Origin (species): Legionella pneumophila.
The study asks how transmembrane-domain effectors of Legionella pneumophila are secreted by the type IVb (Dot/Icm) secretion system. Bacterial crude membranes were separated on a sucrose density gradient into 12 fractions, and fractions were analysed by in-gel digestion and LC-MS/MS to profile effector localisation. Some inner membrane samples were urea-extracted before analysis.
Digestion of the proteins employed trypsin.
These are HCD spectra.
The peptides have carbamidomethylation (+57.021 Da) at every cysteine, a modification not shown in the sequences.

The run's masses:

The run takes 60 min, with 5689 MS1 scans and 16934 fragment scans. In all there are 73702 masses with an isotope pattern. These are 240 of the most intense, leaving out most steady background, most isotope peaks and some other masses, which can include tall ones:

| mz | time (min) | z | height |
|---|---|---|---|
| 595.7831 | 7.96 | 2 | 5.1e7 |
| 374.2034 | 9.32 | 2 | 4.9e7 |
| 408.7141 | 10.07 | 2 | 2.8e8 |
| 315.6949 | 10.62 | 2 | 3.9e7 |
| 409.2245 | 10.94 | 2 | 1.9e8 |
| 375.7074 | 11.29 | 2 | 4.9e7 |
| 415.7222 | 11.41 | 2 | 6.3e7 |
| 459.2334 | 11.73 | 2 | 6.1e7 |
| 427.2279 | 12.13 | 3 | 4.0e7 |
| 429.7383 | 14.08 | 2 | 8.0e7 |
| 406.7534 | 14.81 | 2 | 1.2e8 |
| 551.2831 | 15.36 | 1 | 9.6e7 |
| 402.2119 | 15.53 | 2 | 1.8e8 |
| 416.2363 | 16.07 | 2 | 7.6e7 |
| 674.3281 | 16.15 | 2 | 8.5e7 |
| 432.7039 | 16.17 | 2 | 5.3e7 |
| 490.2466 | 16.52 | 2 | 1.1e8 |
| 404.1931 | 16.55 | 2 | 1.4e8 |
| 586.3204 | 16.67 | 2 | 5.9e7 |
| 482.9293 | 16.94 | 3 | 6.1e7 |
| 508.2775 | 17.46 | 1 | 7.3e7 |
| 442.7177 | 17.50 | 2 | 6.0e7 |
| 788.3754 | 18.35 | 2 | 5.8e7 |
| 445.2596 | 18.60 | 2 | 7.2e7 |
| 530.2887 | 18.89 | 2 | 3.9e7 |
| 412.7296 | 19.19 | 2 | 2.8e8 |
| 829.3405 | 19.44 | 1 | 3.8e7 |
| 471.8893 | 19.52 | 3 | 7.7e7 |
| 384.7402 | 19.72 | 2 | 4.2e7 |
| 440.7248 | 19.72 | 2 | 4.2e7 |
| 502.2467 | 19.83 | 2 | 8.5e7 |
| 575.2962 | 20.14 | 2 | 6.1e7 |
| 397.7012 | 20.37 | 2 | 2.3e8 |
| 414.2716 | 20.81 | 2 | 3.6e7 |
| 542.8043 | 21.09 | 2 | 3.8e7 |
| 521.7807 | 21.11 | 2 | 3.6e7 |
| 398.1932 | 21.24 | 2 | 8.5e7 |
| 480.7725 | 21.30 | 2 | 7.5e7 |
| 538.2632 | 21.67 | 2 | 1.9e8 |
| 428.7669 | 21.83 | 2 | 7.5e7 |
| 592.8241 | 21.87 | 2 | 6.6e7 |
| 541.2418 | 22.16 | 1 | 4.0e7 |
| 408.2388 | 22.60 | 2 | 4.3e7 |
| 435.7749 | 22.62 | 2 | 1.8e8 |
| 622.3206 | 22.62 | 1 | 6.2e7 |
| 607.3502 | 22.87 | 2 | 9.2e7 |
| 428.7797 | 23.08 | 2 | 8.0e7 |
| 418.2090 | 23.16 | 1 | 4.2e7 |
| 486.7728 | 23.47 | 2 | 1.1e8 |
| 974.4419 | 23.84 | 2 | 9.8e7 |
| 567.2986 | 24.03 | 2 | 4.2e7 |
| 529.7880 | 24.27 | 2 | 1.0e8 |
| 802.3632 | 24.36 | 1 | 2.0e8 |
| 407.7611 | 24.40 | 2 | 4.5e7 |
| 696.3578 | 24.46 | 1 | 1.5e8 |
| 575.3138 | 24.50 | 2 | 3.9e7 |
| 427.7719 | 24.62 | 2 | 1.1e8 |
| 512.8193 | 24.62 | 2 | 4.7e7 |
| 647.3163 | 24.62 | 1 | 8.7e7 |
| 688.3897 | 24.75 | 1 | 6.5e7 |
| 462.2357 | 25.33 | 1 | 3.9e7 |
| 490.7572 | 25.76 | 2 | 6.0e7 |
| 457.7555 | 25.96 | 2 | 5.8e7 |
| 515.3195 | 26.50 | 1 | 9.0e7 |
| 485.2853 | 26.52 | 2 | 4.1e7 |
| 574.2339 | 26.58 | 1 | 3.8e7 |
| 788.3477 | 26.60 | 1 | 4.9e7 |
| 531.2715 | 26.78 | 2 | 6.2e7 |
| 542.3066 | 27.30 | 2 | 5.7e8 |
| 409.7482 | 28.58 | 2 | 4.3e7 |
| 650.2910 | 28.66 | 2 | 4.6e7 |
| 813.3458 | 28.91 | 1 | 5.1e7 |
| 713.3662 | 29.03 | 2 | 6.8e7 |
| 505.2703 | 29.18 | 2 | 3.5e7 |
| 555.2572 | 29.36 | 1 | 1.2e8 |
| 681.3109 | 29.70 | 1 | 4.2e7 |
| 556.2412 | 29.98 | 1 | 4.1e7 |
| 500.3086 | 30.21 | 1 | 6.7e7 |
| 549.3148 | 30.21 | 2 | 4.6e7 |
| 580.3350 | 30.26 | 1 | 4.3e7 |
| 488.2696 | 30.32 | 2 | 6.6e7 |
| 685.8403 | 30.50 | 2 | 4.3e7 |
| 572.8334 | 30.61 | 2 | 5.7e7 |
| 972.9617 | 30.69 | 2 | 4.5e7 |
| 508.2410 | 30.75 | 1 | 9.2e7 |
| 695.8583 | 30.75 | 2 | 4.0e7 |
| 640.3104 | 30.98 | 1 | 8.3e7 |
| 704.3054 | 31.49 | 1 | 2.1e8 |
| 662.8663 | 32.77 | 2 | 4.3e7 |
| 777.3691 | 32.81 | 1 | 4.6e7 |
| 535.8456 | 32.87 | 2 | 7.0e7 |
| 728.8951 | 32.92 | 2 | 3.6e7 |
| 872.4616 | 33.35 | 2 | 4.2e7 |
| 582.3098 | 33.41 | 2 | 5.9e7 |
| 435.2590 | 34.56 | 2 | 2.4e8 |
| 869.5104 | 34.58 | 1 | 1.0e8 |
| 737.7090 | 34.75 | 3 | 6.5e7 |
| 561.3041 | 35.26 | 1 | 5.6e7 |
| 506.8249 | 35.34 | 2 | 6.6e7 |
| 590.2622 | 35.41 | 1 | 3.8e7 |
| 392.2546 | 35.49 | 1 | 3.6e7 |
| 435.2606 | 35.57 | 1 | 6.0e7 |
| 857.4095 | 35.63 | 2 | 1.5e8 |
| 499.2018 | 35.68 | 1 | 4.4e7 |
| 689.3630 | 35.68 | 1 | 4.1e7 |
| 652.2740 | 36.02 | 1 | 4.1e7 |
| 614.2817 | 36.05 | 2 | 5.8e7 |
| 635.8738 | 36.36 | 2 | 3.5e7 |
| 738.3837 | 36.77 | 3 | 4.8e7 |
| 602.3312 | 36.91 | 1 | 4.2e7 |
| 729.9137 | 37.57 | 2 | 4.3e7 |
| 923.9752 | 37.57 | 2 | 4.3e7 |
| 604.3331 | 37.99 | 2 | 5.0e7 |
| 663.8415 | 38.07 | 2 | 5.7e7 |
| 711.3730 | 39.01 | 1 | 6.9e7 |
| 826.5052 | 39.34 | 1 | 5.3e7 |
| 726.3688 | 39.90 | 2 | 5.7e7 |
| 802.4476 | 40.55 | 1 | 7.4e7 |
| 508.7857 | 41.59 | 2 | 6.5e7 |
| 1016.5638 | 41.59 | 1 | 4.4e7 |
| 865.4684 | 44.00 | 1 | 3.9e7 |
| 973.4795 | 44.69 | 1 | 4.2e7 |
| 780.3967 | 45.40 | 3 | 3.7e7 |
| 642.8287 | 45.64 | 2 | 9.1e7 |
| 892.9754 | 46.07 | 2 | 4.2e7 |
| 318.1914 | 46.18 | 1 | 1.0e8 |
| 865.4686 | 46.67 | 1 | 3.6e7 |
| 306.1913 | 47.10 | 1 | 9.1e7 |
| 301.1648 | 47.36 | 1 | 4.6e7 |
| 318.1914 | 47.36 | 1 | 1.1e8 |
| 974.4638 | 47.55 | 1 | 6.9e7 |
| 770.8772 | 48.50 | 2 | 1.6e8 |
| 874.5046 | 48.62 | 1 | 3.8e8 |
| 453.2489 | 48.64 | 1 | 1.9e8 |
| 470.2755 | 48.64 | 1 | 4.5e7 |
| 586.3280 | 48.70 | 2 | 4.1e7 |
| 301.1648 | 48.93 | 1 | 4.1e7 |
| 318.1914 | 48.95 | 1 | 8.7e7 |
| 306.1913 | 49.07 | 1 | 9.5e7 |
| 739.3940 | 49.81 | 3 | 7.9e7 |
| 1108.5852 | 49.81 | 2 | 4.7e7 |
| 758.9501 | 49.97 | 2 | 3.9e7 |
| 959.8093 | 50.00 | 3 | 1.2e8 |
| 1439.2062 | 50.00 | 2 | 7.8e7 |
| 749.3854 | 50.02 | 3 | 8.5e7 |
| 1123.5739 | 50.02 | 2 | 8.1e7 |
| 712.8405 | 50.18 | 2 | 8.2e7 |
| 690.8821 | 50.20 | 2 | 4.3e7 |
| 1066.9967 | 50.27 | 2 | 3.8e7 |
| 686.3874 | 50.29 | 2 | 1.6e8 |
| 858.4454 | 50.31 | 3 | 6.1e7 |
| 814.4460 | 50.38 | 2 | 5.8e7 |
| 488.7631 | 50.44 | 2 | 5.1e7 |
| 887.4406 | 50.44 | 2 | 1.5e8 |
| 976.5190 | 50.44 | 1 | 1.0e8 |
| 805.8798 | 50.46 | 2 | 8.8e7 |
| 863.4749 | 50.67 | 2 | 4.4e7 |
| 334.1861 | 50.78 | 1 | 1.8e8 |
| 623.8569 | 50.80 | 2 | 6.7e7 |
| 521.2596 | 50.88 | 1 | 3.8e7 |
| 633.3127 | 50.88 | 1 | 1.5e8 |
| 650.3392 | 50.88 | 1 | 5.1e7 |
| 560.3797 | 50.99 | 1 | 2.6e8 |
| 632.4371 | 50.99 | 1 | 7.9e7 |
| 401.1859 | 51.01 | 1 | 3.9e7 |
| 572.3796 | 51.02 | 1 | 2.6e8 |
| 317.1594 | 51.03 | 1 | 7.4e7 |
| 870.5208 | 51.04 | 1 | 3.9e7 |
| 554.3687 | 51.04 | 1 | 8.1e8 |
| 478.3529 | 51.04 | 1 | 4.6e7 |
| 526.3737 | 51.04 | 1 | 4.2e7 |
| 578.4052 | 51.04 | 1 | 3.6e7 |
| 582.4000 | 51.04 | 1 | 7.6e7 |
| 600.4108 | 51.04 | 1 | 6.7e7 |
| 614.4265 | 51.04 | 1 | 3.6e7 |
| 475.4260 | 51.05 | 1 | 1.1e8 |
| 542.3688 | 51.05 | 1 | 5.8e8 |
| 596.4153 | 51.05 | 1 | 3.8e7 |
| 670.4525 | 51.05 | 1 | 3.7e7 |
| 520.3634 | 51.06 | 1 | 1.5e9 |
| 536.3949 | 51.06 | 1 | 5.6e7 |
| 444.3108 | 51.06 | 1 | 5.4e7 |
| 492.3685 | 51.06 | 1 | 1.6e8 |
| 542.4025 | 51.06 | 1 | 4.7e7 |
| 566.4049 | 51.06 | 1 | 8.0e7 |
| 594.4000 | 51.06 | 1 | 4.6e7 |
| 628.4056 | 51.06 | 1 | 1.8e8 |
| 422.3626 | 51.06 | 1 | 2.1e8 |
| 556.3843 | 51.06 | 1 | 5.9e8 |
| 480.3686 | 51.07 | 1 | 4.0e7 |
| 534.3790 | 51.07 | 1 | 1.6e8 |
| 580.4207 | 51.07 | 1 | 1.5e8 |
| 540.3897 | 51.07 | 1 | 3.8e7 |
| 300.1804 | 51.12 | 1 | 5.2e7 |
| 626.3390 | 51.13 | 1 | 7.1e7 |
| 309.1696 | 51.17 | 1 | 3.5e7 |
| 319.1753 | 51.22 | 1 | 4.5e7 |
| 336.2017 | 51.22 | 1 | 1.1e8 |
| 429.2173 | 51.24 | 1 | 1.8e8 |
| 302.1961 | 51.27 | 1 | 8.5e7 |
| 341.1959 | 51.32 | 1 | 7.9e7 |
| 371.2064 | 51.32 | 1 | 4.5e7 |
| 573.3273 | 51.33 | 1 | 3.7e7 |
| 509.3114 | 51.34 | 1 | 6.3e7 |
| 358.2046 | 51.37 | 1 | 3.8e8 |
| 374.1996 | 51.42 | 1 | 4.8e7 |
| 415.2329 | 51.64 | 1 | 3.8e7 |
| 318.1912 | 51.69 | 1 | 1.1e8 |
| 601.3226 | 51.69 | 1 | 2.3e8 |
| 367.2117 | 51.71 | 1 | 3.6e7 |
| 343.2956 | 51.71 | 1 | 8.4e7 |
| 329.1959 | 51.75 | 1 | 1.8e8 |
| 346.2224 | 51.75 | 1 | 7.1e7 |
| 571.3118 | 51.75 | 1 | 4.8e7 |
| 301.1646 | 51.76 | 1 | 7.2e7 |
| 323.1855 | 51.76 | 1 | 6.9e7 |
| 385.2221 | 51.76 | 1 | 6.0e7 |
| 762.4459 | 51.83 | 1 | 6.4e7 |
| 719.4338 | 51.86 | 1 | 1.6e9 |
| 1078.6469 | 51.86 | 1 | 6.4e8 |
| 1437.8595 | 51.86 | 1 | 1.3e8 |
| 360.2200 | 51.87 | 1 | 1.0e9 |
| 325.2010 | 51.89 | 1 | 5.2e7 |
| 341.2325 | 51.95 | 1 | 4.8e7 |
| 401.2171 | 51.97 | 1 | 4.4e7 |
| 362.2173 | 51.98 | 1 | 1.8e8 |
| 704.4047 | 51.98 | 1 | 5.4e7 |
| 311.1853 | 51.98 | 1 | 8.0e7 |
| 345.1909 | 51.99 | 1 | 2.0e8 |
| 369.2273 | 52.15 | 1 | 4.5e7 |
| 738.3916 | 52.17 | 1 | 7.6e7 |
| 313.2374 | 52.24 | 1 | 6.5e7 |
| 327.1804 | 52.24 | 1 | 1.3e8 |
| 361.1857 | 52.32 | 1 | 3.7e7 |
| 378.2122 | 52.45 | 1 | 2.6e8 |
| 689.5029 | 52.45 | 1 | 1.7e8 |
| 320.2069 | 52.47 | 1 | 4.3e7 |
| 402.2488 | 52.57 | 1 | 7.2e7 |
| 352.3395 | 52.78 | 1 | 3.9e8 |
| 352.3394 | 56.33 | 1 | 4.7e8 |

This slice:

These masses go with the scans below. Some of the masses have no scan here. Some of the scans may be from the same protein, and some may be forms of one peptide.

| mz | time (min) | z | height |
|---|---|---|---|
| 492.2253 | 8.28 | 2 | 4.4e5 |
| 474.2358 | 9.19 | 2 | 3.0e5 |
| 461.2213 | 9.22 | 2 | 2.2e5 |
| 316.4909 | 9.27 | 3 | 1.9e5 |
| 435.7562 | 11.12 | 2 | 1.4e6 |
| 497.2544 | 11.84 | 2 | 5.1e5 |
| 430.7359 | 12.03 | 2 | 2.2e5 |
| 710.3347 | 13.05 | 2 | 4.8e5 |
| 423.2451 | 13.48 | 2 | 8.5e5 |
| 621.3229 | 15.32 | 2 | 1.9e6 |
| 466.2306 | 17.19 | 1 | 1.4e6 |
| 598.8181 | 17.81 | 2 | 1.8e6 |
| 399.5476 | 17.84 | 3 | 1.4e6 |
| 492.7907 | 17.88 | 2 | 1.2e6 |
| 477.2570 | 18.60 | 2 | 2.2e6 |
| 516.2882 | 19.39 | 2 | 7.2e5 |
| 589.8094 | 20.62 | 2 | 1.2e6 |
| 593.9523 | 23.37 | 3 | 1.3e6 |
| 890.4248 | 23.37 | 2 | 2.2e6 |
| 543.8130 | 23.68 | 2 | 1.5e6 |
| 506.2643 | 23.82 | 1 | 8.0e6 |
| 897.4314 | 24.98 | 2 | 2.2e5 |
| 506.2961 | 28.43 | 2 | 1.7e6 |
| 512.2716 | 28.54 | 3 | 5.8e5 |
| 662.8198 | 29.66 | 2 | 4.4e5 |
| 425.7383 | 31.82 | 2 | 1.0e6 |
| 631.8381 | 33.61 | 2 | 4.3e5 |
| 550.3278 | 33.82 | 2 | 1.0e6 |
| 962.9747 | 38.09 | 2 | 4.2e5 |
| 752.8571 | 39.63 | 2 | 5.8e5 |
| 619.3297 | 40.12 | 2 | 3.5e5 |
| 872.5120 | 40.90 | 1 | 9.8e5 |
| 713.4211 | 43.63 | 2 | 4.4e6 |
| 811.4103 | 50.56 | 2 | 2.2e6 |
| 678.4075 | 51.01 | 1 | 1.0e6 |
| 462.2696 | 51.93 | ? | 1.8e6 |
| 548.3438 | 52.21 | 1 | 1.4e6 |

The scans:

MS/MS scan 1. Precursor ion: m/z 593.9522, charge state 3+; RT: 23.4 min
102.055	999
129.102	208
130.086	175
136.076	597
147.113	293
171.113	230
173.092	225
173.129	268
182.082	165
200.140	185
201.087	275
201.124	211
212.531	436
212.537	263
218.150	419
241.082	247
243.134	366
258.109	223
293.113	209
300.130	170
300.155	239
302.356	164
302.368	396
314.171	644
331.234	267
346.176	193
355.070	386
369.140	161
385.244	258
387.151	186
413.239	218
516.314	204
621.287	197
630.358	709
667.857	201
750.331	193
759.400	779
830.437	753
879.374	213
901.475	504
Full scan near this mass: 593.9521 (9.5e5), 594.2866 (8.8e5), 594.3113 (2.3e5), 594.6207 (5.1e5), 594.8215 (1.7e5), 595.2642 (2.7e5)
Fragment assignments:
- y1, 147.113
- y2, 218.150
- y3, 331.234
- y5, 516.314
- y6, 630.358
- y7, 759.400
- y8, 830.437
- y9, 901.475
- b2, 201.124
- b5, 621.287
- b6, 750.331
- b7, 879.374
- y1-H2O, 129.102
- y1-NH3, 130.086
- y2-H2O, 200.140
- y4-NH3, 385.244
- b3-H2O, 346.176
- a2, 173.129
- EA-CO internal, 173.092
- EA internal, 201.087
- EQ internal, 258.109
- YE internal, 293.113
- NNA internal, 300.130
- EQE-H2O internal, 369.140
- EQE internal, 387.151
- Imm-E, 102.055
- Imm-Y, 136.076
Candidate sequences: {"LSYEQEEAAENNALAK": "99%"}

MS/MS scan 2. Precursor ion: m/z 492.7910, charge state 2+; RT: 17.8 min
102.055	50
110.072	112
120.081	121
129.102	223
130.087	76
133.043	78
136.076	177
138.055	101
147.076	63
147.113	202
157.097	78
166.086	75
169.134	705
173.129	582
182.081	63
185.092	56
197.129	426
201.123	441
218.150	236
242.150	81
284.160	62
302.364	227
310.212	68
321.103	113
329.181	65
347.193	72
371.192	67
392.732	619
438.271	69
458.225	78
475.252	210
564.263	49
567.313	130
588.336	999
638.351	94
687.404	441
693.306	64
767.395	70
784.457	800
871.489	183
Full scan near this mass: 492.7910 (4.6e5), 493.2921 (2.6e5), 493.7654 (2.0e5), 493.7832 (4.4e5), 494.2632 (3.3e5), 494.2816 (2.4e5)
Fragment assignments:
- y1, 147.113
- y2, 218.150
- y3, 347.193
- y4, 475.252
- y5, 588.336
- y6, 687.404
- y7, 784.457
- y7++, 392.732
- y8, 871.489
- b2, 201.123
- y1-H2O, 129.102
- y1-NH3, 130.087
- y3-H2O, 329.181
- y4-NH3, 458.225
- a2, 173.129
- SP-CO internal, 157.097
- PV-CO internal, 169.134
- SP internal, 185.092
- PV internal, 197.129
- IQ internal, 242.150
- SPV internal, 284.160
- PVI internal, 310.212
- IQE internal, 371.192
- PVIQ internal, 438.271
- PVIQE internal, 567.313
- PVIQEA internal, 638.351
- Imm-E, 102.055
Candidate sequences: {"ISPVIQEAK": "99%"}

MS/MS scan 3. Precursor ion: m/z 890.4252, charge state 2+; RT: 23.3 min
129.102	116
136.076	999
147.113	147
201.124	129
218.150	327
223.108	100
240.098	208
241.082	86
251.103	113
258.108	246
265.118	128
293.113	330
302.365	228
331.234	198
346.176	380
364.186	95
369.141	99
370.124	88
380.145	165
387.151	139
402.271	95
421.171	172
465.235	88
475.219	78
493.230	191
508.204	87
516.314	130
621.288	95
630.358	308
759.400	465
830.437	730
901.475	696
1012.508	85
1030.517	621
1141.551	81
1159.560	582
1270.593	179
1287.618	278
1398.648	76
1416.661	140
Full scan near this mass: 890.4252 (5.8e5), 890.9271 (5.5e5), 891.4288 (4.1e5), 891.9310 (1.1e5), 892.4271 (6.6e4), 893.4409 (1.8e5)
The same neutral mass as scan 1, in a different charge state and at about the same time. The peaks in common include scan 1's y1, y2, y3, y5, y6, y7, y8 and y9.
Fragment assignments:
- y1, 147.113
- y2, 218.150
- y3, 331.234
- y4, 402.271
- y5, 516.314
- y6, 630.358
- y7, 759.400
- y8, 830.437
- y9, 901.475
- y10, 1030.517
- y11, 1159.560
- y12, 1287.618
- y13, 1416.661
- b2, 201.124
- b3, 364.186
- b4, 493.230
- b5, 621.288
- y1-H2O, 129.102
- y10-H2O, 1012.508
- y11-H2O, 1141.551
- y12-NH3, 1270.593
- y13-H2O, 1398.648
- b3-H2O, 346.176
- b4-H2O, 475.219
- a4, 465.235
- SY-CO internal, 223.108
- EQ-H2O internal, 240.098
- SY internal, 251.103
- EQ internal, 258.108
- YE-CO internal, 265.118
- YE internal, 293.113
- EQE-H2O internal, 369.141
- SYE internal, 380.145
- EQE internal, 387.151
- YEQ internal, 421.171
- SYEQ internal, 508.204
- Imm-Y, 136.076
Candidate sequences: {"LSYEQEEAAENNALAK": "99%"}

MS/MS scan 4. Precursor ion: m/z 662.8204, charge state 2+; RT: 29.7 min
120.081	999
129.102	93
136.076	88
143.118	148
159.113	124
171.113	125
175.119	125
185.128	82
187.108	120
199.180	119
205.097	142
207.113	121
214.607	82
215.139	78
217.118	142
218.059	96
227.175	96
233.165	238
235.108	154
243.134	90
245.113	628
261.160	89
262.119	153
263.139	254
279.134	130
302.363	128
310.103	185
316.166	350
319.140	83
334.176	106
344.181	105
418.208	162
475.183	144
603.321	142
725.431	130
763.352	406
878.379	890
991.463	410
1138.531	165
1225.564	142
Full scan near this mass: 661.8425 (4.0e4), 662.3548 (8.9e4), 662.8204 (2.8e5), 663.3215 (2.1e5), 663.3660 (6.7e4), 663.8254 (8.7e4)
Fragment assignments:
- y1, 175.119
- y5, 603.321
- y6, 763.352
- y7, 878.379
- y8, 991.463
- y9, 1138.531
- y10, 1225.564
- b2, 187.108
- b3, 334.176
- b3-H2O, 316.166
- a2, 159.113
- SF-CO internal, 207.113
- FL-CO internal, 233.165
- SF internal, 235.108
- FL internal, 261.160
- Imm-F, 120.081
Candidate sequences: {"VSFLDCSNNLR": "99%"}

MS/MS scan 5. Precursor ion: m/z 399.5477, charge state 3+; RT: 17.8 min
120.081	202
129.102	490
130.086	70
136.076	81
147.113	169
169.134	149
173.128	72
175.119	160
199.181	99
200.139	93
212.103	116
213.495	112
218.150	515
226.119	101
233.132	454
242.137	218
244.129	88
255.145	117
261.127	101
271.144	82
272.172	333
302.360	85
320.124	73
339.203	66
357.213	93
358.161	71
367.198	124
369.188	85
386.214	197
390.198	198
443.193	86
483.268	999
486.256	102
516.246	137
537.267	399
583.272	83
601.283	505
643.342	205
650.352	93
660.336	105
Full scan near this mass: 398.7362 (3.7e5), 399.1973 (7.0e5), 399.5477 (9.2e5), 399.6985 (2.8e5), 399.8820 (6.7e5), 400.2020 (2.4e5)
Fragment assignments:
- y1, 175.119
- y2, 272.172
- y3, 386.214
- y4, 483.268
- y4++, 242.137
- b2, 244.129
- b3, 357.213
- b4, 486.256
- b5, 601.283
- y2-NH3, 255.145
- y3-NH3, 369.188
- b2-H2O, 226.119
- b3-H2O, 339.203
- b5-H2O, 583.272
- PN internal, 212.103
- IED internal, 358.161
Candidate sequences: {"DKIEDLPNPR": "99%"}

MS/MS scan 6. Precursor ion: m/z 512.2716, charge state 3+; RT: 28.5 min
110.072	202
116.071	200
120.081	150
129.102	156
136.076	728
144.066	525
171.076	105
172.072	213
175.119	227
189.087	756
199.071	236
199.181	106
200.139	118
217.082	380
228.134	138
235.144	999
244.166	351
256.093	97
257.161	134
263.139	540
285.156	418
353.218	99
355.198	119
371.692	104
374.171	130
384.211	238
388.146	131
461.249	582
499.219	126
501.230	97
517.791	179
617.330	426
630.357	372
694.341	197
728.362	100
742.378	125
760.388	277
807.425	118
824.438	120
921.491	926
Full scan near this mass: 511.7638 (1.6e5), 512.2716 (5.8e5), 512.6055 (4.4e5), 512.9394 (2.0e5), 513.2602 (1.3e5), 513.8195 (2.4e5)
Fragment assignments:
- y1, 175.119
- y6, 630.357
- y7++, 384.211
- y8, 824.438
- y9, 921.491
- y9++, 461.249
- y10++, 517.791
- b2, 217.082
- b4, 388.146
- b5, 501.230
- b2-H2O, 199.071
- b3-H2O, 256.093
- b7-NH3, 694.341
- a2, 189.087
- GN internal, 172.072
- NI-CO internal, 200.139
- NI internal, 228.134
- GNI internal, 285.156
- Imm-H, 110.072
Candidate sequences: {"DTGNIIPGHGGILDR": "99%"}

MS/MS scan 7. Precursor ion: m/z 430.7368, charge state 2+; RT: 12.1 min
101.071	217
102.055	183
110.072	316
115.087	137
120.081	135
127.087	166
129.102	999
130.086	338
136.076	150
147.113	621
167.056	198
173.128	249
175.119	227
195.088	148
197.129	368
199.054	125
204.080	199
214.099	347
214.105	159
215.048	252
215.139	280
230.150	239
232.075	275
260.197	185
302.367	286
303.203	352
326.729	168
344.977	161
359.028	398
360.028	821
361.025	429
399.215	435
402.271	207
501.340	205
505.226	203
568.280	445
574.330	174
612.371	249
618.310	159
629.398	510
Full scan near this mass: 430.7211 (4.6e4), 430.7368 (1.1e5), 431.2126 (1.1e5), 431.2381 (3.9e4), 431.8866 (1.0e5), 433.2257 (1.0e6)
Fragment assignments:
- y1, 147.113
- y3, 303.203
- y4, 402.271
- y5, 501.340
- y6, 629.398
- b2, 232.075
- y1-H2O, 129.102
- y1-NH3, 130.086
- y6-NH3, 612.371
- a2, 204.080
- Imm-Q, 101.071
Candidate sequences: {"ACQVVGVK": "99%"}

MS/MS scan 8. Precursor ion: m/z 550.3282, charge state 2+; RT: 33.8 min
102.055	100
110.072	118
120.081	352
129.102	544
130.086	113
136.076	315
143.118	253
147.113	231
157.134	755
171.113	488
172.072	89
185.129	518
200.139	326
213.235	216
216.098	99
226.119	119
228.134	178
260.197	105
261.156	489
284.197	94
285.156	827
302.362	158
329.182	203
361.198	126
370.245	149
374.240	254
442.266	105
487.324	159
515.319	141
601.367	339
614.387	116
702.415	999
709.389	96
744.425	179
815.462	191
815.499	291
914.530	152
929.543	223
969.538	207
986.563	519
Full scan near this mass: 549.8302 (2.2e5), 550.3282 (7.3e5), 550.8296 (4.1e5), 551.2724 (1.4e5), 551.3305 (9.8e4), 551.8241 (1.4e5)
Fragment assignments:
- y1, 147.113
- y2, 261.156
- y3, 374.240
- y4, 487.324
- y5, 601.367
- y6, 702.415
- y7, 815.499
- y8, 929.543
- y9, 986.563
- b2, 171.113
- b3, 285.156
- y1-H2O, 129.102
- y1-NH3, 130.086
- y9-NH3, 969.538
- b7-NH3, 709.389
- a2, 143.118
- GN internal, 172.072
- NL-CO internal, 200.139
- TN internal, 216.098
- NL internal, 228.134
- NLT internal, 329.182
- LTNL internal, 442.266
Candidate sequences: {"LGNLTNLLNK": "99%"}

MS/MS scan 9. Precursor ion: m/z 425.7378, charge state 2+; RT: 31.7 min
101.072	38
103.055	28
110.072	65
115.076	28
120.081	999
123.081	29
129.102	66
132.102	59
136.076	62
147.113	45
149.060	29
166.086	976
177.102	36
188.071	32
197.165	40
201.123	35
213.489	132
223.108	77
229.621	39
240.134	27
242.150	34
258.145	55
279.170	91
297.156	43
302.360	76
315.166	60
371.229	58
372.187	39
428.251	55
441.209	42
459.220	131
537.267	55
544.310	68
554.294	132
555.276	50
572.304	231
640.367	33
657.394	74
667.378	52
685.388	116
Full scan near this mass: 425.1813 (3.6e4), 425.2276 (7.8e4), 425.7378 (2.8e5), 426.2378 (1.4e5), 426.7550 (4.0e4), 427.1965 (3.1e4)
Fragment assignments:
- y1, 166.086
- y2, 279.170
- b2, 258.145
- b3, 372.187
- b4, 459.220
- b5, 572.304
- b6, 685.388
- b2-H2O, 240.134
- b4-H2O, 441.209
- b5-H2O, 554.294
- b5-NH3, 555.276
- b6-H2O, 667.378
- a5, 544.310
- a6, 657.394
- SL internal, 201.123
- NSL-H2O internal, 297.156
- NSL internal, 315.166
- NSLL internal, 428.251
- Imm-F, 120.081
Candidate sequences: {"KENSLLF": "98%"}

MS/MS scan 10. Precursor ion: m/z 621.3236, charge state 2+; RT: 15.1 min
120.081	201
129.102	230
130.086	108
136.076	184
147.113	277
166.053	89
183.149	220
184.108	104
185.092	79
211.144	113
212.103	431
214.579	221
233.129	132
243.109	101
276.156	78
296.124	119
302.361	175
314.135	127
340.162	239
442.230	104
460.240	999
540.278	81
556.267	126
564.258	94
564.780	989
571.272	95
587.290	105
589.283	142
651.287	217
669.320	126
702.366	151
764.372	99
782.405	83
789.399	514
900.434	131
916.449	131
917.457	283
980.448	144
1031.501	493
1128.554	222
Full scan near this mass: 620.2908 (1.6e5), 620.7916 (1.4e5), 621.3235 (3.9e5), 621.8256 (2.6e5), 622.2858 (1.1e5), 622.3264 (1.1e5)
Fragment assignments:
- y1, 147.113
- y2, 276.156
- y4, 460.240
- y5, 589.283
- y6, 702.366
- y7, 789.399
- y8, 917.457
- y9, 1031.501
- y10, 1128.554
- y10++, 564.780
- b2, 211.144
- b5, 540.278
- b7, 782.405
- y1-H2O, 129.102
- y1-NH3, 130.086
- y4-H2O, 442.230
- y5-H2O, 571.272
- y8-NH3, 900.434
- y10-NH3++, 556.267
- a2, 183.149
- PN-CO internal, 184.108
- PS internal, 185.092
- PN internal, 212.103
- NQ internal, 243.109
- EPS-H2O internal, 296.124
- EPS internal, 314.135
- PNQ internal, 340.162
- PNQSLE internal, 669.320
Candidate sequences: {"IPNQSLEPSEK": "99%"}

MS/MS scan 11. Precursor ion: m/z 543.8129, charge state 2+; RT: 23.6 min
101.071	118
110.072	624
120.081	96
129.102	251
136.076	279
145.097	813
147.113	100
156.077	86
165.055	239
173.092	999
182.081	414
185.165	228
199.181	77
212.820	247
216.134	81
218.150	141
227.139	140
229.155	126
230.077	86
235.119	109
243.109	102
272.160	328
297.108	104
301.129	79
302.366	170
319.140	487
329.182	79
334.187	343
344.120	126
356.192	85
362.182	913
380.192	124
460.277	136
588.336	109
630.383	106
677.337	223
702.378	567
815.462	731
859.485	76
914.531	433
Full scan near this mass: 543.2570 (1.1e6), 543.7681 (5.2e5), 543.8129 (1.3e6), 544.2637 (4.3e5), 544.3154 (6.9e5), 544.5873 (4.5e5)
Fragment assignments:
- y1, 147.113
- y2, 218.150
- y4, 460.277
- y5, 588.336
- y6, 702.378
- y7, 815.462
- y8, 914.531
- b2, 173.092
- b3, 272.160
- y1-H2O, 129.102
- y3-H2O, 329.182
- a2, 145.097
- NQ internal, 243.109
- LNQ internal, 356.192
- Imm-Q, 101.071
Candidate sequences: {"TAVLNQLEAK": "99%"}

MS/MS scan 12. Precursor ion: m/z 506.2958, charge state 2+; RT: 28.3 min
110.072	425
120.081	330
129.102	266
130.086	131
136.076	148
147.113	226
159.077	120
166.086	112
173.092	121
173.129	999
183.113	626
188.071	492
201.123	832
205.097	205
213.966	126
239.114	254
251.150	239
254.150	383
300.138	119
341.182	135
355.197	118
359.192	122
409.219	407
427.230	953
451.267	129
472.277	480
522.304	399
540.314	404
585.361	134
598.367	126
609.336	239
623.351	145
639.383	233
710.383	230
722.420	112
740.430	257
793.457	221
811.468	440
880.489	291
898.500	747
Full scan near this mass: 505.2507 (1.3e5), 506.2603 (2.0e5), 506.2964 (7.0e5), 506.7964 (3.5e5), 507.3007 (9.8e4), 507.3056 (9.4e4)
Fragment assignments:
- y4, 427.230
- y5, 540.314
- y6, 639.383
- y7, 740.430
- y8, 811.468
- y9, 898.500
- b2, 201.123
- b5, 472.277
- b6, 585.361
- b7, 722.420
- b9, 880.489
- y4-H2O, 409.219
- y5-H2O, 522.304
- y8-H2O, 793.457
- b2-H2O, 183.113
- b3-H2O, 254.150
- b4-H2O, 355.197
- a2, 173.129
- SA internal, 159.077
- AT internal, 173.092
- HT internal, 239.114
- IH internal, 251.150
- SATV internal, 359.192
- TVIH internal, 451.267
- Imm-H, 110.072
Candidate sequences: {"ISATVIHTGL": "99%"}

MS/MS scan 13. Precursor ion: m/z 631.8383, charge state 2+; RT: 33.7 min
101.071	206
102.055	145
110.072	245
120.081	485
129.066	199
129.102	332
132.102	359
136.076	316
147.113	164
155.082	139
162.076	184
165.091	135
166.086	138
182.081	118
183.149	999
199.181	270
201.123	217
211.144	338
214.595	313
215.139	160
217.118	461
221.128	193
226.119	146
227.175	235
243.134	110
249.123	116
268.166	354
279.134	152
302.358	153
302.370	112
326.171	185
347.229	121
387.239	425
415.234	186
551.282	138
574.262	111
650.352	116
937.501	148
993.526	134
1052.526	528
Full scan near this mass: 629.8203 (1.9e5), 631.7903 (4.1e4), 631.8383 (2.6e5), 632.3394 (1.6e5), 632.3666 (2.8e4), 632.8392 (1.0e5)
Fragment assignments:
- y1, 147.113
- y4, 551.282
- y5, 650.352
- y8, 937.501
- y9, 1052.526
- b2, 211.144
- b3, 326.171
- y1-H2O, 129.102
- a2, 183.149
- Imm-Q, 101.071
- Imm-E, 102.055
- Imm-F, 120.081
Candidate sequences: {"PIDSSIVEQFK": "99%"}

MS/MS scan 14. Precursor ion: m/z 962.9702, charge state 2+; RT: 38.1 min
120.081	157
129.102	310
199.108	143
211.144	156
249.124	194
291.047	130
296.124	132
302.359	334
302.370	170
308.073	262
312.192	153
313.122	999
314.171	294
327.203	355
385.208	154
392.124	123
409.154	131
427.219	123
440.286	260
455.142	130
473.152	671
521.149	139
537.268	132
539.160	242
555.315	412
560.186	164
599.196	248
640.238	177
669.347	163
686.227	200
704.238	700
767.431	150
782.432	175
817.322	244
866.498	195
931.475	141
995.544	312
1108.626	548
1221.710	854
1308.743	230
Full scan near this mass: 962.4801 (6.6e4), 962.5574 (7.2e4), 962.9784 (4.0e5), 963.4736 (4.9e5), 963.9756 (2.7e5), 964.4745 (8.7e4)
Fragment assignments:
- y2, 313.122
- y3, 473.152
- y4, 560.186
- y6, 704.238
- y7, 817.322
- b2, 211.144
- b3, 312.192
- b4, 440.286
- b7, 767.431
- b8, 866.498
- b9, 995.544
- b10, 1108.626
- b11, 1221.710
- b12, 1308.743
- y2-CH4SO, 249.124
- y3-CH4SO, 409.154
- y3-H2O, 455.142
- y5-H2O, 599.196
- y6-CH4SO, 640.238
- y6-H2O, 686.227
- PT internal, 199.108
- CM(ox) internal, 308.073
- PTK internal, 327.203
- SGSC internal, 392.124
- PTEV internal, 427.219
- PTEVEL internal, 669.347
- Imm-F, 120.081
Candidate sequences: {"LPTKPTEVELISGSCM(ox)F": "90%"}

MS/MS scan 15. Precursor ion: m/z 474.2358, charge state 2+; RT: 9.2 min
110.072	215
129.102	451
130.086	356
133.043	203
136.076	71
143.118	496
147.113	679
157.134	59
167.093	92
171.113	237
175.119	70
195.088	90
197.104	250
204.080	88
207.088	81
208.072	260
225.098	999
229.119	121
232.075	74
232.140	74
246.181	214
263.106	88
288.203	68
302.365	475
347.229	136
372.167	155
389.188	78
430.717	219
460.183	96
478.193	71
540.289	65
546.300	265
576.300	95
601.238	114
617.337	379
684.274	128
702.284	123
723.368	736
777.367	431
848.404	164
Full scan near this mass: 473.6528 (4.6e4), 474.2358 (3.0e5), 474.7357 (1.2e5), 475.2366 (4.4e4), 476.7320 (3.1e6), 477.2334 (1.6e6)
Fragment assignments:
- y1, 147.113
- y2, 246.181
- y3, 347.229
- y5, 576.300
- y6, 723.368
- y7++, 430.717
- b2, 225.098
- b3, 372.167
- b5, 601.238
- b6, 702.284
- y1-H2O, 129.102
- y1-NH3, 130.086
- b2-H2O, 207.088
- b6-H2O, 684.274
- a2, 197.104
- FNDT internal, 478.193
- Imm-H, 110.072
Candidate sequences: {"SHFNDTVK": "99%"}

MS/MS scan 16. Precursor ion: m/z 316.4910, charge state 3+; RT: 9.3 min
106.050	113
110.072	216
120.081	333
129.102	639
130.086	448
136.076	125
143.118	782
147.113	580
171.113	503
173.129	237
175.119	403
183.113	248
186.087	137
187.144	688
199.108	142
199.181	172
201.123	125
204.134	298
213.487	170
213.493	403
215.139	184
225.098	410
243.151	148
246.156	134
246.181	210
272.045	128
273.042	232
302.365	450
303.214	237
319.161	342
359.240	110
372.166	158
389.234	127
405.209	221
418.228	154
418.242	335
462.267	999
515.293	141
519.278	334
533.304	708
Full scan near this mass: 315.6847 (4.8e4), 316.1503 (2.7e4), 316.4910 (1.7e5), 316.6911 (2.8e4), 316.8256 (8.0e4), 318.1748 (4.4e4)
Same neutral mass as scan 15, at another charge and at about the same time. The peaks in common include scan 15's b2, b3, y1 and y2.
Fragment assignments:
- y1, 147.113
- y2, 246.181
- b2, 225.098
- b3, 372.166
- y1-H2O, 129.102
- y1-NH3, 130.086
- Imm-H, 110.072
- Imm-F, 120.081
Candidate sequences: {"SHFNDTVK": "95%"}

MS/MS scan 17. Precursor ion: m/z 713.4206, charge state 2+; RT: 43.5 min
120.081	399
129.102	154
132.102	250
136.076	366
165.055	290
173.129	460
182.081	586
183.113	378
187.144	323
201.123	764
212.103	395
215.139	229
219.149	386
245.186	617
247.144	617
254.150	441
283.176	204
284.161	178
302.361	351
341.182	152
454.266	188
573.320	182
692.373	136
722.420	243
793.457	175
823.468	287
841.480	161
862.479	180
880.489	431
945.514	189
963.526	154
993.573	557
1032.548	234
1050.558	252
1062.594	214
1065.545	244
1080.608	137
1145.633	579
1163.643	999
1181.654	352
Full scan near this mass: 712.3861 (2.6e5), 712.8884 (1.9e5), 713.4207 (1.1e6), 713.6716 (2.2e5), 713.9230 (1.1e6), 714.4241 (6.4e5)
Compared with scan 12, this peptide measures about 414.25 Da heavier. Shared peaks include that scan's b2, b7 and b9. Shifted by that mass: that scan's y4 to 841.480 (y8 here).
Fragment assignments:
- y1, 132.102
- y2, 245.186
- y8, 841.480
- b2, 201.123
- b7, 722.420
- b8, 823.468
- b9, 880.489
- b10, 993.573
- b11, 1080.608
- b12, 1181.654
- b2-H2O, 183.113
- b3-H2O, 254.150
- b5-H2O, 454.266
- b9-H2O, 862.479
- b11-H2O, 1062.594
- b12-H2O, 1163.643
- a2, 173.129
- TI-CO internal, 187.144
- TI internal, 215.139
Candidate sequences: {"ISATVIHTGLSTIL": "99%"}

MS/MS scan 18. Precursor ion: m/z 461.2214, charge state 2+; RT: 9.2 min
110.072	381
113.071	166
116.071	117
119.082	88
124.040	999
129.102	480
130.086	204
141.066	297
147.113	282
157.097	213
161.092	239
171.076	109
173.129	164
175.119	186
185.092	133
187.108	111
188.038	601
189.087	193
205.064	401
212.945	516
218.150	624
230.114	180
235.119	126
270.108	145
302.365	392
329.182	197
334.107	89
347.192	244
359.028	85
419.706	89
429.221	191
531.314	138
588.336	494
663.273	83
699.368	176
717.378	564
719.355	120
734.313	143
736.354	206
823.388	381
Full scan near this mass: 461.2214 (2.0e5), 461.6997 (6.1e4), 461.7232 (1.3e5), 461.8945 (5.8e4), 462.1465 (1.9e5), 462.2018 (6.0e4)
Fragment assignments:
- y1, 147.113
- y2, 218.150
- y3, 347.192
- y5, 531.314
- y6, 588.336
- y7, 717.378
- b2, 205.064
- b3, 334.107
- y1-H2O, 129.102
- y1-NH3, 130.086
- y3-H2O, 329.182
- y7-H2O, 699.368
- b2-CH4SO, 141.066
- b3-CH4SO, 270.108
- precursor-CH4SO++, 429.221
Candidate sequences: {"GM(ox)EGAIEAK": "99%"}

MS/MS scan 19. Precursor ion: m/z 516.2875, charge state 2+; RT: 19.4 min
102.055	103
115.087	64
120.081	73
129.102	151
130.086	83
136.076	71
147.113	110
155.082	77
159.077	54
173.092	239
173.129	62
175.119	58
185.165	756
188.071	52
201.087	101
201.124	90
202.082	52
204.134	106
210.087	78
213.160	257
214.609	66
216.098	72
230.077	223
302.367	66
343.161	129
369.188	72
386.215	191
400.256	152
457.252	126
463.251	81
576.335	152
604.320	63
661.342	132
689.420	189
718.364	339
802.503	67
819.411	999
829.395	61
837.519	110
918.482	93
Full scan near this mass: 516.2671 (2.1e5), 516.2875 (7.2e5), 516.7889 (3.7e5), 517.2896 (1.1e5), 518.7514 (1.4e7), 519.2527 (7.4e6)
Fragment assignments:
- y1, 147.113
- y4, 463.251
- y5, 576.335
- y6, 689.420
- y7, 802.503
- b2, 230.077
- b3, 343.161
- y1-H2O, 129.102
- y1-NH3, 130.086
- a2, 202.082
Candidate sequences: {"NDIILTSQK": "90%"}

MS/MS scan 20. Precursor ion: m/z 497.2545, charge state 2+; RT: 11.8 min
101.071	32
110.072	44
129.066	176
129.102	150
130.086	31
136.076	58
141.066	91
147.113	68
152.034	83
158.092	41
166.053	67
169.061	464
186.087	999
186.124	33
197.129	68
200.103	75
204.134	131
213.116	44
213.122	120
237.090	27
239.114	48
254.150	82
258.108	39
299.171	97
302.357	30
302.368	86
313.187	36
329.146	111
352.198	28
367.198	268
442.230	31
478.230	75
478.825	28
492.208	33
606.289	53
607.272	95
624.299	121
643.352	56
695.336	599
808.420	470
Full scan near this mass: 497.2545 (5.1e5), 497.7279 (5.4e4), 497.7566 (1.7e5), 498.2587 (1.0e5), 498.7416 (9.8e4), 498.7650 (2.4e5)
Fragment assignments:
- y1, 147.113
- y2, 204.134
- y3, 367.198
- y5, 624.299
- y6, 695.336
- y7, 808.420
- b2, 186.087
- b3, 299.171
- y1-H2O, 129.102
- y1-NH3, 130.086
- y2-H2O, 186.124
- y4-H2O, 478.230
- y5-H2O, 606.289
- y5-NH3, 607.272
- b2-NH3, 169.061
- b4-H2O, 352.198
- a2, 158.092
- AQ internal, 200.103
- QE internal, 258.108
- QIA internal, 313.187
- AQE internal, 329.146
- IAQE internal, 442.230
- AQEY internal, 492.208
- Imm-Q, 101.071
- Imm-Y, 136.076
Candidate sequences: {"GQIAQEYGK": "99%"}

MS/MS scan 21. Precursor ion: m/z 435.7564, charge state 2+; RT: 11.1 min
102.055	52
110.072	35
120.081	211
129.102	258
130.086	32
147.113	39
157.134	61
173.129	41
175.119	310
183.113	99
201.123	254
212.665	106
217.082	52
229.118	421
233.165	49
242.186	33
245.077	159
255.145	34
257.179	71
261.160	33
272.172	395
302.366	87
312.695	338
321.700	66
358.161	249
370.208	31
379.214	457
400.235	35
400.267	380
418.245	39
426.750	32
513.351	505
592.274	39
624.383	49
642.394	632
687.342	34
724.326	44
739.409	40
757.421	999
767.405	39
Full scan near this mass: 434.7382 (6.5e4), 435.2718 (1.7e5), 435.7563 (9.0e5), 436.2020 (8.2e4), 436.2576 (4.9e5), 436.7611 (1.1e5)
Fragment assignments:
- y1, 175.119
- y2, 272.172
- y3, 400.267
- y4, 513.351
- y4++, 257.179
- y5, 642.394
- y5++, 321.700
- y6, 757.421
- y6++, 379.214
- b2, 229.118
- b3, 358.161
- y2-NH3, 255.145
- y5-H2O, 624.383
- y5-H2O++, 312.695
- y6-H2O, 739.409
- y6-H2O++, 370.208
- a2, 201.123
- precursor-H2O++, 426.750
- DE-CO internal, 217.082
- LK internal, 242.186
- DE internal, 245.077
- Imm-E, 102.055
Candidate sequences: {"IDELKPR": "99%"}

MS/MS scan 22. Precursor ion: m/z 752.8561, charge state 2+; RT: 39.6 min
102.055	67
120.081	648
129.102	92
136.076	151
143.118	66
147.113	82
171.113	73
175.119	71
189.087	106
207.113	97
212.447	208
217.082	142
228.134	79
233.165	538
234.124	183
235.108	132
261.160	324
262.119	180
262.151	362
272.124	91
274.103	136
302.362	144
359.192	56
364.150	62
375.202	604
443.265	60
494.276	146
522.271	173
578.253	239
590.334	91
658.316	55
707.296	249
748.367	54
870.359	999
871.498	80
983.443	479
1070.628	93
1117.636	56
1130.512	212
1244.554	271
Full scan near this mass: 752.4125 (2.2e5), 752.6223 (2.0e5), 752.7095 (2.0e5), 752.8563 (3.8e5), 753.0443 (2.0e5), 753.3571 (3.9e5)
Fragment assignments:
- y1, 175.119
- y2, 262.151
- y5, 578.253
- y6, 707.296
- y7, 870.359
- y8, 983.443
- y9, 1130.512
- y10, 1244.554
- b2, 261.160
- b3, 375.202
- b4, 522.271
- a2, 233.165
- a4, 494.276
- ES-CO internal, 189.087
- ES internal, 217.082
- LN internal, 228.134
- NF-CO internal, 234.124
- NF internal, 262.119
- Imm-E, 102.055
- Imm-F, 120.081
- Imm-Y, 136.076
Candidate sequences: {"FLNFIYESNDSR": "99%"}

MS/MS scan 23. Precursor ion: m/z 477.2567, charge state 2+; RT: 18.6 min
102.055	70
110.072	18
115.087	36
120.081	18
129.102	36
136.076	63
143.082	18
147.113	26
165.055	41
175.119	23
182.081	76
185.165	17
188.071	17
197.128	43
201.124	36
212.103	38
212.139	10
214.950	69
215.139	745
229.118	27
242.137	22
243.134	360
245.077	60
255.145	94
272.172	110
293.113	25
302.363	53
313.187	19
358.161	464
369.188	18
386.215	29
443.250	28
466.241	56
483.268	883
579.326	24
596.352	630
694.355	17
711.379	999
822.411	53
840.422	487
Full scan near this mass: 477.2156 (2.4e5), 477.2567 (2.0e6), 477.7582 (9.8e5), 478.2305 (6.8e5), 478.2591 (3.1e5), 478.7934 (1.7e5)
Compared with scan 5, this peptide measures about 243.12 Da lighter. Recurring here: that scan's y1, y2, y3, y4 and y4++. Shifted by that mass: that scan's b4 to 243.134 (b2 here), b5 to 358.161 (b3 here).
Fragment assignments:
- y1, 175.119
- y2, 272.172
- y3, 386.215
- y4, 483.268
- y4++, 242.137
- y5, 596.352
- y6, 711.379
- y7, 840.422
- b2, 243.134
- b3, 358.161
- y2-NH3, 255.145
- y3-NH3, 369.188
- y4-NH3, 466.241
- y5-NH3, 579.326
- y6-NH3, 694.355
- y7-H2O, 822.411
- a2, 215.139
- DL-CO internal, 201.124
- PN internal, 212.103
- DL internal, 229.118
- ED internal, 245.077
- Imm-E, 102.055
Candidate sequences: {"IEDLPNPR": "99%"}

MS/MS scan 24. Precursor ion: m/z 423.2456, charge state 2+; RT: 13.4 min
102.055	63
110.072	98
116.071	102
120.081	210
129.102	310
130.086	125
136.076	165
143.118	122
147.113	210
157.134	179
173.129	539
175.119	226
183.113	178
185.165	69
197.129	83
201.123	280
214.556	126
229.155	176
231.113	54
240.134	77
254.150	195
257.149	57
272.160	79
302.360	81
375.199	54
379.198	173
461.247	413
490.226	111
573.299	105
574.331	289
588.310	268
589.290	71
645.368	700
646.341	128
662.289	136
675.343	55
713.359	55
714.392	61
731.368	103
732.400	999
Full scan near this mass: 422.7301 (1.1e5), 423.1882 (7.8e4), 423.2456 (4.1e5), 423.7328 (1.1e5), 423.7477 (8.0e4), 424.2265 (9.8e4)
Fragment assignments:
- y1, 175.119
- y4, 461.247
- y5, 574.331
- y6, 645.368
- y7, 732.400
- b2, 201.123
- b3, 272.160
- y7-H2O, 714.392
- b2-H2O, 183.113
- b3-H2O, 254.150
- a2, 173.129
Candidate sequences: {"ISALSQAR": "99%"}

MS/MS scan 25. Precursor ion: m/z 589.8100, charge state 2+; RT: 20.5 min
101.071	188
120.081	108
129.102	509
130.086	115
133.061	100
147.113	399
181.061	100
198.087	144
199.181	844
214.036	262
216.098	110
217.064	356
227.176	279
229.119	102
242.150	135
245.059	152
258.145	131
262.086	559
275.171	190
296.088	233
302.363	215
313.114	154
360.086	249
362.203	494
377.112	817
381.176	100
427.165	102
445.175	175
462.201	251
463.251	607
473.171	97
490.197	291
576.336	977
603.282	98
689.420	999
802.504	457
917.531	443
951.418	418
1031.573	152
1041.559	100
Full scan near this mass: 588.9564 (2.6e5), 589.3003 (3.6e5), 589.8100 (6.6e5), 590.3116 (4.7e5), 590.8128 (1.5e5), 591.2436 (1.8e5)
Against scan 19, the neutral mass is about 147.04 Da heavier. The peaks in common include scan 19's y1, y4, y5, y6 and y7. Shifted by that mass: that scan's b2 to 377.112 (b3 here), b3 to 490.197 (b4 here).
Fragment assignments:
- y1, 147.113
- y2, 275.171
- y3, 362.203
- y4, 463.251
- y5, 576.336
- y6, 689.420
- y7, 802.504
- y8, 917.531
- y9, 1031.573
- b2, 262.086
- b3, 377.112
- b4, 490.197
- b5, 603.282
- y1-H2O, 129.102
- y1-NH3, 130.086
- y2-NH3, 258.145
- b2-CH4SO, 198.087
- b2-NH3, 245.059
- b3-CH4SO, 313.114
- b3-NH3, 360.086
- b4-NH3, 473.171
- a4, 462.201
- II-CO internal, 199.181
- SQ internal, 216.098
- II internal, 227.176
- DI internal, 229.119
- Imm-Q, 101.071
Candidate sequences: {"M(ox)NDIILTSQK": "99%"}

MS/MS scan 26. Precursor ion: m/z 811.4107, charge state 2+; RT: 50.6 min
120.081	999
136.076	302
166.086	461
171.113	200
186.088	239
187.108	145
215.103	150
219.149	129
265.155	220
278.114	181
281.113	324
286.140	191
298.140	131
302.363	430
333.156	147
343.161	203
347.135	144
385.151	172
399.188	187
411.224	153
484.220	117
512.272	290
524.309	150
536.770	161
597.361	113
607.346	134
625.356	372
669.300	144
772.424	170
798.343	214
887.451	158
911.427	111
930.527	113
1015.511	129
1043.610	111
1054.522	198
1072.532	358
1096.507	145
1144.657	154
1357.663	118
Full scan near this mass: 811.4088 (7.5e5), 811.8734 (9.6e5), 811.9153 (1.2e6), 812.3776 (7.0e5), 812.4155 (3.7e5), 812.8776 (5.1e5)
Fragment assignments:
- y1, 166.086
- y2, 265.155
- b4, 399.188
- b5, 512.272
- b6, 625.356
- b7, 772.424
- b8, 887.451
- b9, 1015.511
- b10, 1072.532
- b13, 1357.663
- b6-H2O, 607.346
- b10-H2O, 1054.522
- a2, 171.113
- a6, 597.361
- QG internal, 186.088
- DV-CO internal, 187.108
- DV internal, 215.103
- LGD internal, 286.140
- PAE internal, 298.140
- GLGD internal, 343.161
- PAEL internal, 411.224
- PAELI internal, 524.309
- Imm-F, 120.081
Candidate sequences: {"TPAELIFDQGLGDVF": "99%"}

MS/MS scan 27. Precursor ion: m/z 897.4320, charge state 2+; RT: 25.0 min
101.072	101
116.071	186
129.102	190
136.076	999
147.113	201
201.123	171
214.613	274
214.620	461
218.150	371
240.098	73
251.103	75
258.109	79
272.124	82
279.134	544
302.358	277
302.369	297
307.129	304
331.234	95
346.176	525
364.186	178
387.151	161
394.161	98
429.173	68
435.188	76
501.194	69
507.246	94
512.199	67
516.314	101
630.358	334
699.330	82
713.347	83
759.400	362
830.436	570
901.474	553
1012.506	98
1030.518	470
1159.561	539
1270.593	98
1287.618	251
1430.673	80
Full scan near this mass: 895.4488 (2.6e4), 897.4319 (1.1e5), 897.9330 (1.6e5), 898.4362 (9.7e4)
Relative to scan 3, the neutral mass is about 14.01 Da heavier. Recurring here: that scan's y5, y6, y7, y8, y9, y10, y11 and y12. Shifted by that mass: scan 3's b4 to 507.246, y13 to 1430.673.
Fragment assignments:
- y1, 147.113
- y2, 218.150
- y3, 331.234
- y5, 516.314
- y6, 630.358
- y7, 759.400
- y8, 830.436
- y9, 901.474
- y10, 1030.518
- y11, 1159.561
- y12, 1287.618
- y13, 1430.673
- b2, 201.123
- b3, 364.186
- b4, 507.246
- y1-H2O, 129.102
- y10-H2O, 1012.506
- y12-NH3, 1270.593
- b3-H2O, 346.176
- QE-H2O internal, 240.098
- SY internal, 251.103
- QE internal, 258.109
- E(me)Q internal, 272.124
- YE(me)-CO internal, 279.134
- YE(me) internal, 307.129
- QEE internal, 387.151
- SYE(me) internal, 394.161
- AENN internal, 429.173
- YE(me)Q internal, 435.188
- Imm-Q, 101.072
- Imm-Y, 136.076
Candidate sequences: {"LSYE(me)QEEAAENNALAK": "90%"}

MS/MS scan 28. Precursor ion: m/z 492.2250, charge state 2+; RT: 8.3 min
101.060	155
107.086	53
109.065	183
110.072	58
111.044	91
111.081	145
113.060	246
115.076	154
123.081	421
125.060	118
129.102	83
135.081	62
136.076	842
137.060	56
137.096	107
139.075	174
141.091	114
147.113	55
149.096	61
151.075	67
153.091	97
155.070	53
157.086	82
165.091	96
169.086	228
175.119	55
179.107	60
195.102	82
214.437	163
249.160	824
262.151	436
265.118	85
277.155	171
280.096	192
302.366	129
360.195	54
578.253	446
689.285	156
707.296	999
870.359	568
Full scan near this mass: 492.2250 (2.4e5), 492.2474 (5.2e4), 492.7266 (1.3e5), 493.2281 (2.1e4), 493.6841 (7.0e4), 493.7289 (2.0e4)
Against scan 22, this peptide measures about 521.26 Da lighter. Shared peaks include that scan's y1, y2, y5, y6 and y7.
Fragment assignments:
- y1, 175.119
- y2, 262.151
- y5, 578.253
- y6, 707.296
- y7, 870.359
- b2, 277.155
- y6-H2O, 689.285
- a2, 249.160
- Imm-Y, 136.076
Candidate sequences: {"IYESNDSR": "99%"}

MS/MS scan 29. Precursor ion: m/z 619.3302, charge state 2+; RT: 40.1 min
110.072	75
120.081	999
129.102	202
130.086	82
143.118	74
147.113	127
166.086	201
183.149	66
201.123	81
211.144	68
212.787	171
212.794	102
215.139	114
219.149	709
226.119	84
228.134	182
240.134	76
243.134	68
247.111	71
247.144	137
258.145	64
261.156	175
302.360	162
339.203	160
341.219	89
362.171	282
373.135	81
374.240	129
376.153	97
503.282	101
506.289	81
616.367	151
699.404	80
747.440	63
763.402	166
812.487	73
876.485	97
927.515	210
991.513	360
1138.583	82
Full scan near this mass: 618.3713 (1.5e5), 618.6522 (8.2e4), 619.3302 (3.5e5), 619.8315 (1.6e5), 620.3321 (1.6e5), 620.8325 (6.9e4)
Fragment assignments:
- y1, 147.113
- y2, 261.156
- y3, 374.240
- y4, 503.282
- y5, 616.367
- y6, 763.402
- y7, 876.485
- y8, 991.513
- y9, 1138.583
- b2, 247.144
- b3, 362.171
- y1-H2O, 129.102
- y1-NH3, 130.086
- y6-CH4SO, 699.404
- y7-CH4SO, 812.487
- y8-CH4SO, 927.515
- a2, 219.149
- LE-CO internal, 215.139
- LN internal, 228.134
- LE internal, 243.134
- DLM(ox) internal, 376.153
- Imm-F, 120.081
Candidate sequences: {"VFDLM(ox)LELNK": "99%"}

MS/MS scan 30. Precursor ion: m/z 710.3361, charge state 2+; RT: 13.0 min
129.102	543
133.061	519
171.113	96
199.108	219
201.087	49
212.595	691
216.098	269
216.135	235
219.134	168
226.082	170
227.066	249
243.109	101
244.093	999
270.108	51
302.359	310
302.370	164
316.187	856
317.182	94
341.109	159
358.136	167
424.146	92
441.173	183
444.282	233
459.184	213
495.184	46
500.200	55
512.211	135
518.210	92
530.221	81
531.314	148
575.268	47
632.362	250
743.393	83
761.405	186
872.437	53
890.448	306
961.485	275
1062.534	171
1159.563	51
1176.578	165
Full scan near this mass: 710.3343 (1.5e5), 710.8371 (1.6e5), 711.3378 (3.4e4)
Fragment assignments:
- y2, 219.134
- y3, 316.187
- y4, 444.282
- y5, 531.314
- y6, 632.362
- y7, 761.405
- y8, 890.448
- y9, 961.485
- y10, 1062.534
- y11, 1176.578
- b2, 244.093
- b3, 358.136
- b4, 459.184
- b5, 530.221
- y7-H2O, 743.393
- y8-H2O, 872.437
- b2-H2O, 226.082
- b2-NH3, 227.066
- b3-NH3, 341.109
- b4-H2O, 441.173
- b5-H2O, 512.211
- a2, 216.098
- PT-CO internal, 171.113
- PT internal, 199.108
- AE internal, 201.087
- SK internal, 216.135
- QN internal, 243.109
- TSK internal, 317.182
Candidate sequences: {"DQNTAEETSKPTV": "99%"}

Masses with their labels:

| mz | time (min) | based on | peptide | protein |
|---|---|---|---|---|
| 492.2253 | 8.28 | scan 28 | IYESNDSR | Lpg0634 family Dot/Icm T4SS effector (A0AAP8XS98) |
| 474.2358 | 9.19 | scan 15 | SHFNDTVK | Lpg0634 family Dot/Icm T4SS effector (A0AAP8XS98) |
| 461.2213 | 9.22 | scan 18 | GM(ox)EGAIEAK | Isocitrate dehydrogenase [NADP] (A0A2S6F1P2) |
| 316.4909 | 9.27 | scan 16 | SHFNDTVK | Lpg0634 family Dot/Icm T4SS effector (A0AAP8XS98) |
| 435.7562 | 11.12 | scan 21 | IDELKPR | Lpg0634 family Dot/Icm T4SS effector (A0AAP8XS98) |
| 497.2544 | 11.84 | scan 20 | GQIAQEYGK | Lpg0634 family Dot/Icm T4SS effector (A0AAP8XS98) |
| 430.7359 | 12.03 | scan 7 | ACQVVGVK | Carbonic anhydrase (A0AAN5PGS7) |
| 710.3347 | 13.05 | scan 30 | DQNTAEETSKPTV | Lpg0634 family Dot/Icm T4SS effector (A0AAP8XS98) |
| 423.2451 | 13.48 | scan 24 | ISALSQAR | Lpg0634 family Dot/Icm T4SS effector (A0AAP8XS98) |
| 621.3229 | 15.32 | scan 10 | IPNQSLEPSEK | Lpg0634 family Dot/Icm T4SS effector (A0AAP8XS98) |
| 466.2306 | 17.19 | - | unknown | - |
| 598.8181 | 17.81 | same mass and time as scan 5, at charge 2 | DKIEDLPNPR | Lpg0634 family Dot/Icm T4SS effector (A0AAP8XS98) |
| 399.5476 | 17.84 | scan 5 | DKIEDLPNPR | Lpg0634 family Dot/Icm T4SS effector (A0AAP8XS98) |
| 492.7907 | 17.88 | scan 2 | ISPVIQEAK | Carbonic anhydrase (A0AAN5PGS7) |
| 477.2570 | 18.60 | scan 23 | IEDLPNPR | Lpg0634 family Dot/Icm T4SS effector (A0AAP8XS98) |
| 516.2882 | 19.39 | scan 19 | NDIILTSQK | lolD |
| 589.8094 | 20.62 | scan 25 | M(ox)NDIILTSQK | lolD |
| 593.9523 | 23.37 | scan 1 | LSYEQEEAAENNALAK | Lpg0634 family Dot/Icm T4SS effector (A0AAP8XS98) |
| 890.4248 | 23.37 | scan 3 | LSYEQEEAAENNALAK | Lpg0634 family Dot/Icm T4SS effector (A0AAP8XS98) |
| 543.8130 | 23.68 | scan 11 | TAVLNQLEAK | Lpg0634 family Dot/Icm T4SS effector (A0AAP8XS98) |
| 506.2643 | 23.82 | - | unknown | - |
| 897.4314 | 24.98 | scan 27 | LSYE(me)QEEAAENNALAK | Lpg0634 family Dot/Icm T4SS effector (A0AAP8XS98) |
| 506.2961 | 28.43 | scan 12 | ISATVIHTGL | Lpg0634 family Dot/Icm T4SS effector (A0AAP8XS98) |
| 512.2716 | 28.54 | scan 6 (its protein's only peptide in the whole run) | DTGNIIPGHGGILDR | Phosphatidate cytidylyltransferase (A0AAN5PJJ2) (rests on one peptide) |
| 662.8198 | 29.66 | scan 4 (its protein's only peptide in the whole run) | VSFLDCSNNLR | Acyltransferase (A0AAN2UWU8) (rests on one peptide) |
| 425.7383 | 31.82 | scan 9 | KENSLLF | Lpg0634 family Dot/Icm T4SS effector (A0AAP8XS98) |
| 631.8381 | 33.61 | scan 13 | PIDSSIVEQFK | Lpg0634 family Dot/Icm T4SS effector (A0AAP8XS98) |
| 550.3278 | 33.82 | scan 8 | LGNLTNLLNK | Carbonic anhydrase (A0AAN5PGS7) |
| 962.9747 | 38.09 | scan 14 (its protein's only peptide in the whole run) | LPTKPTEVELISGSCM(ox)F | Glycosyltransferase family 2 protein (A0A2S6F1L0) (rests on one peptide) |
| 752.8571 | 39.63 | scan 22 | FLNFIYESNDSR | Lpg0634 family Dot/Icm T4SS effector (A0AAP8XS98) |
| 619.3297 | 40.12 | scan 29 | VFDLM(ox)LELNK | lolD |
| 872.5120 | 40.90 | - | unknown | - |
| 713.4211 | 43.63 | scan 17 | ISATVIHTGLSTIL | Lpg0634 family Dot/Icm T4SS effector (A0AAP8XS98) |
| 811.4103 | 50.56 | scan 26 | TPAELIFDQGLGDVF | Carbonic anhydrase (A0AAN5PGS7) |
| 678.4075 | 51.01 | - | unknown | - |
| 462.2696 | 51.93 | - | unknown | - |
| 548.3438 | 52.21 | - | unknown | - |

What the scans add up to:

- Scans 1, 3, 5, 9, 10, 11, 12, 13, 15, 16, 17, 20, 21, 22, 23, 24, 27, 28 and 30: 16 peptides of Lpg0634 family Dot/Icm T4SS effector (O6C86_12840, A0AAP8XS98). These scans cover residues 17-24, 33-42, 50-66, 96-102, 132-143, 166-181, 200-210, 235-242, 259-269, 282-290, 298-311 and 437-449 of its 449 residues.
- Scans 2, 7, 8 and 26: 4 peptides of Carbonic anhydrase (JBJ86_10480, A0AAN5PGS7). These scans cover residues 63-77, 97-104 and 126-144 of its 208 residues.
- Scans 19, 25 and 29: 3 peptides of Lipoprotein-releasing system ATP-binding protein LolD (lolD, Q5ZT78). These scans cover residues 1-10 and 184-193 of its 227 residues.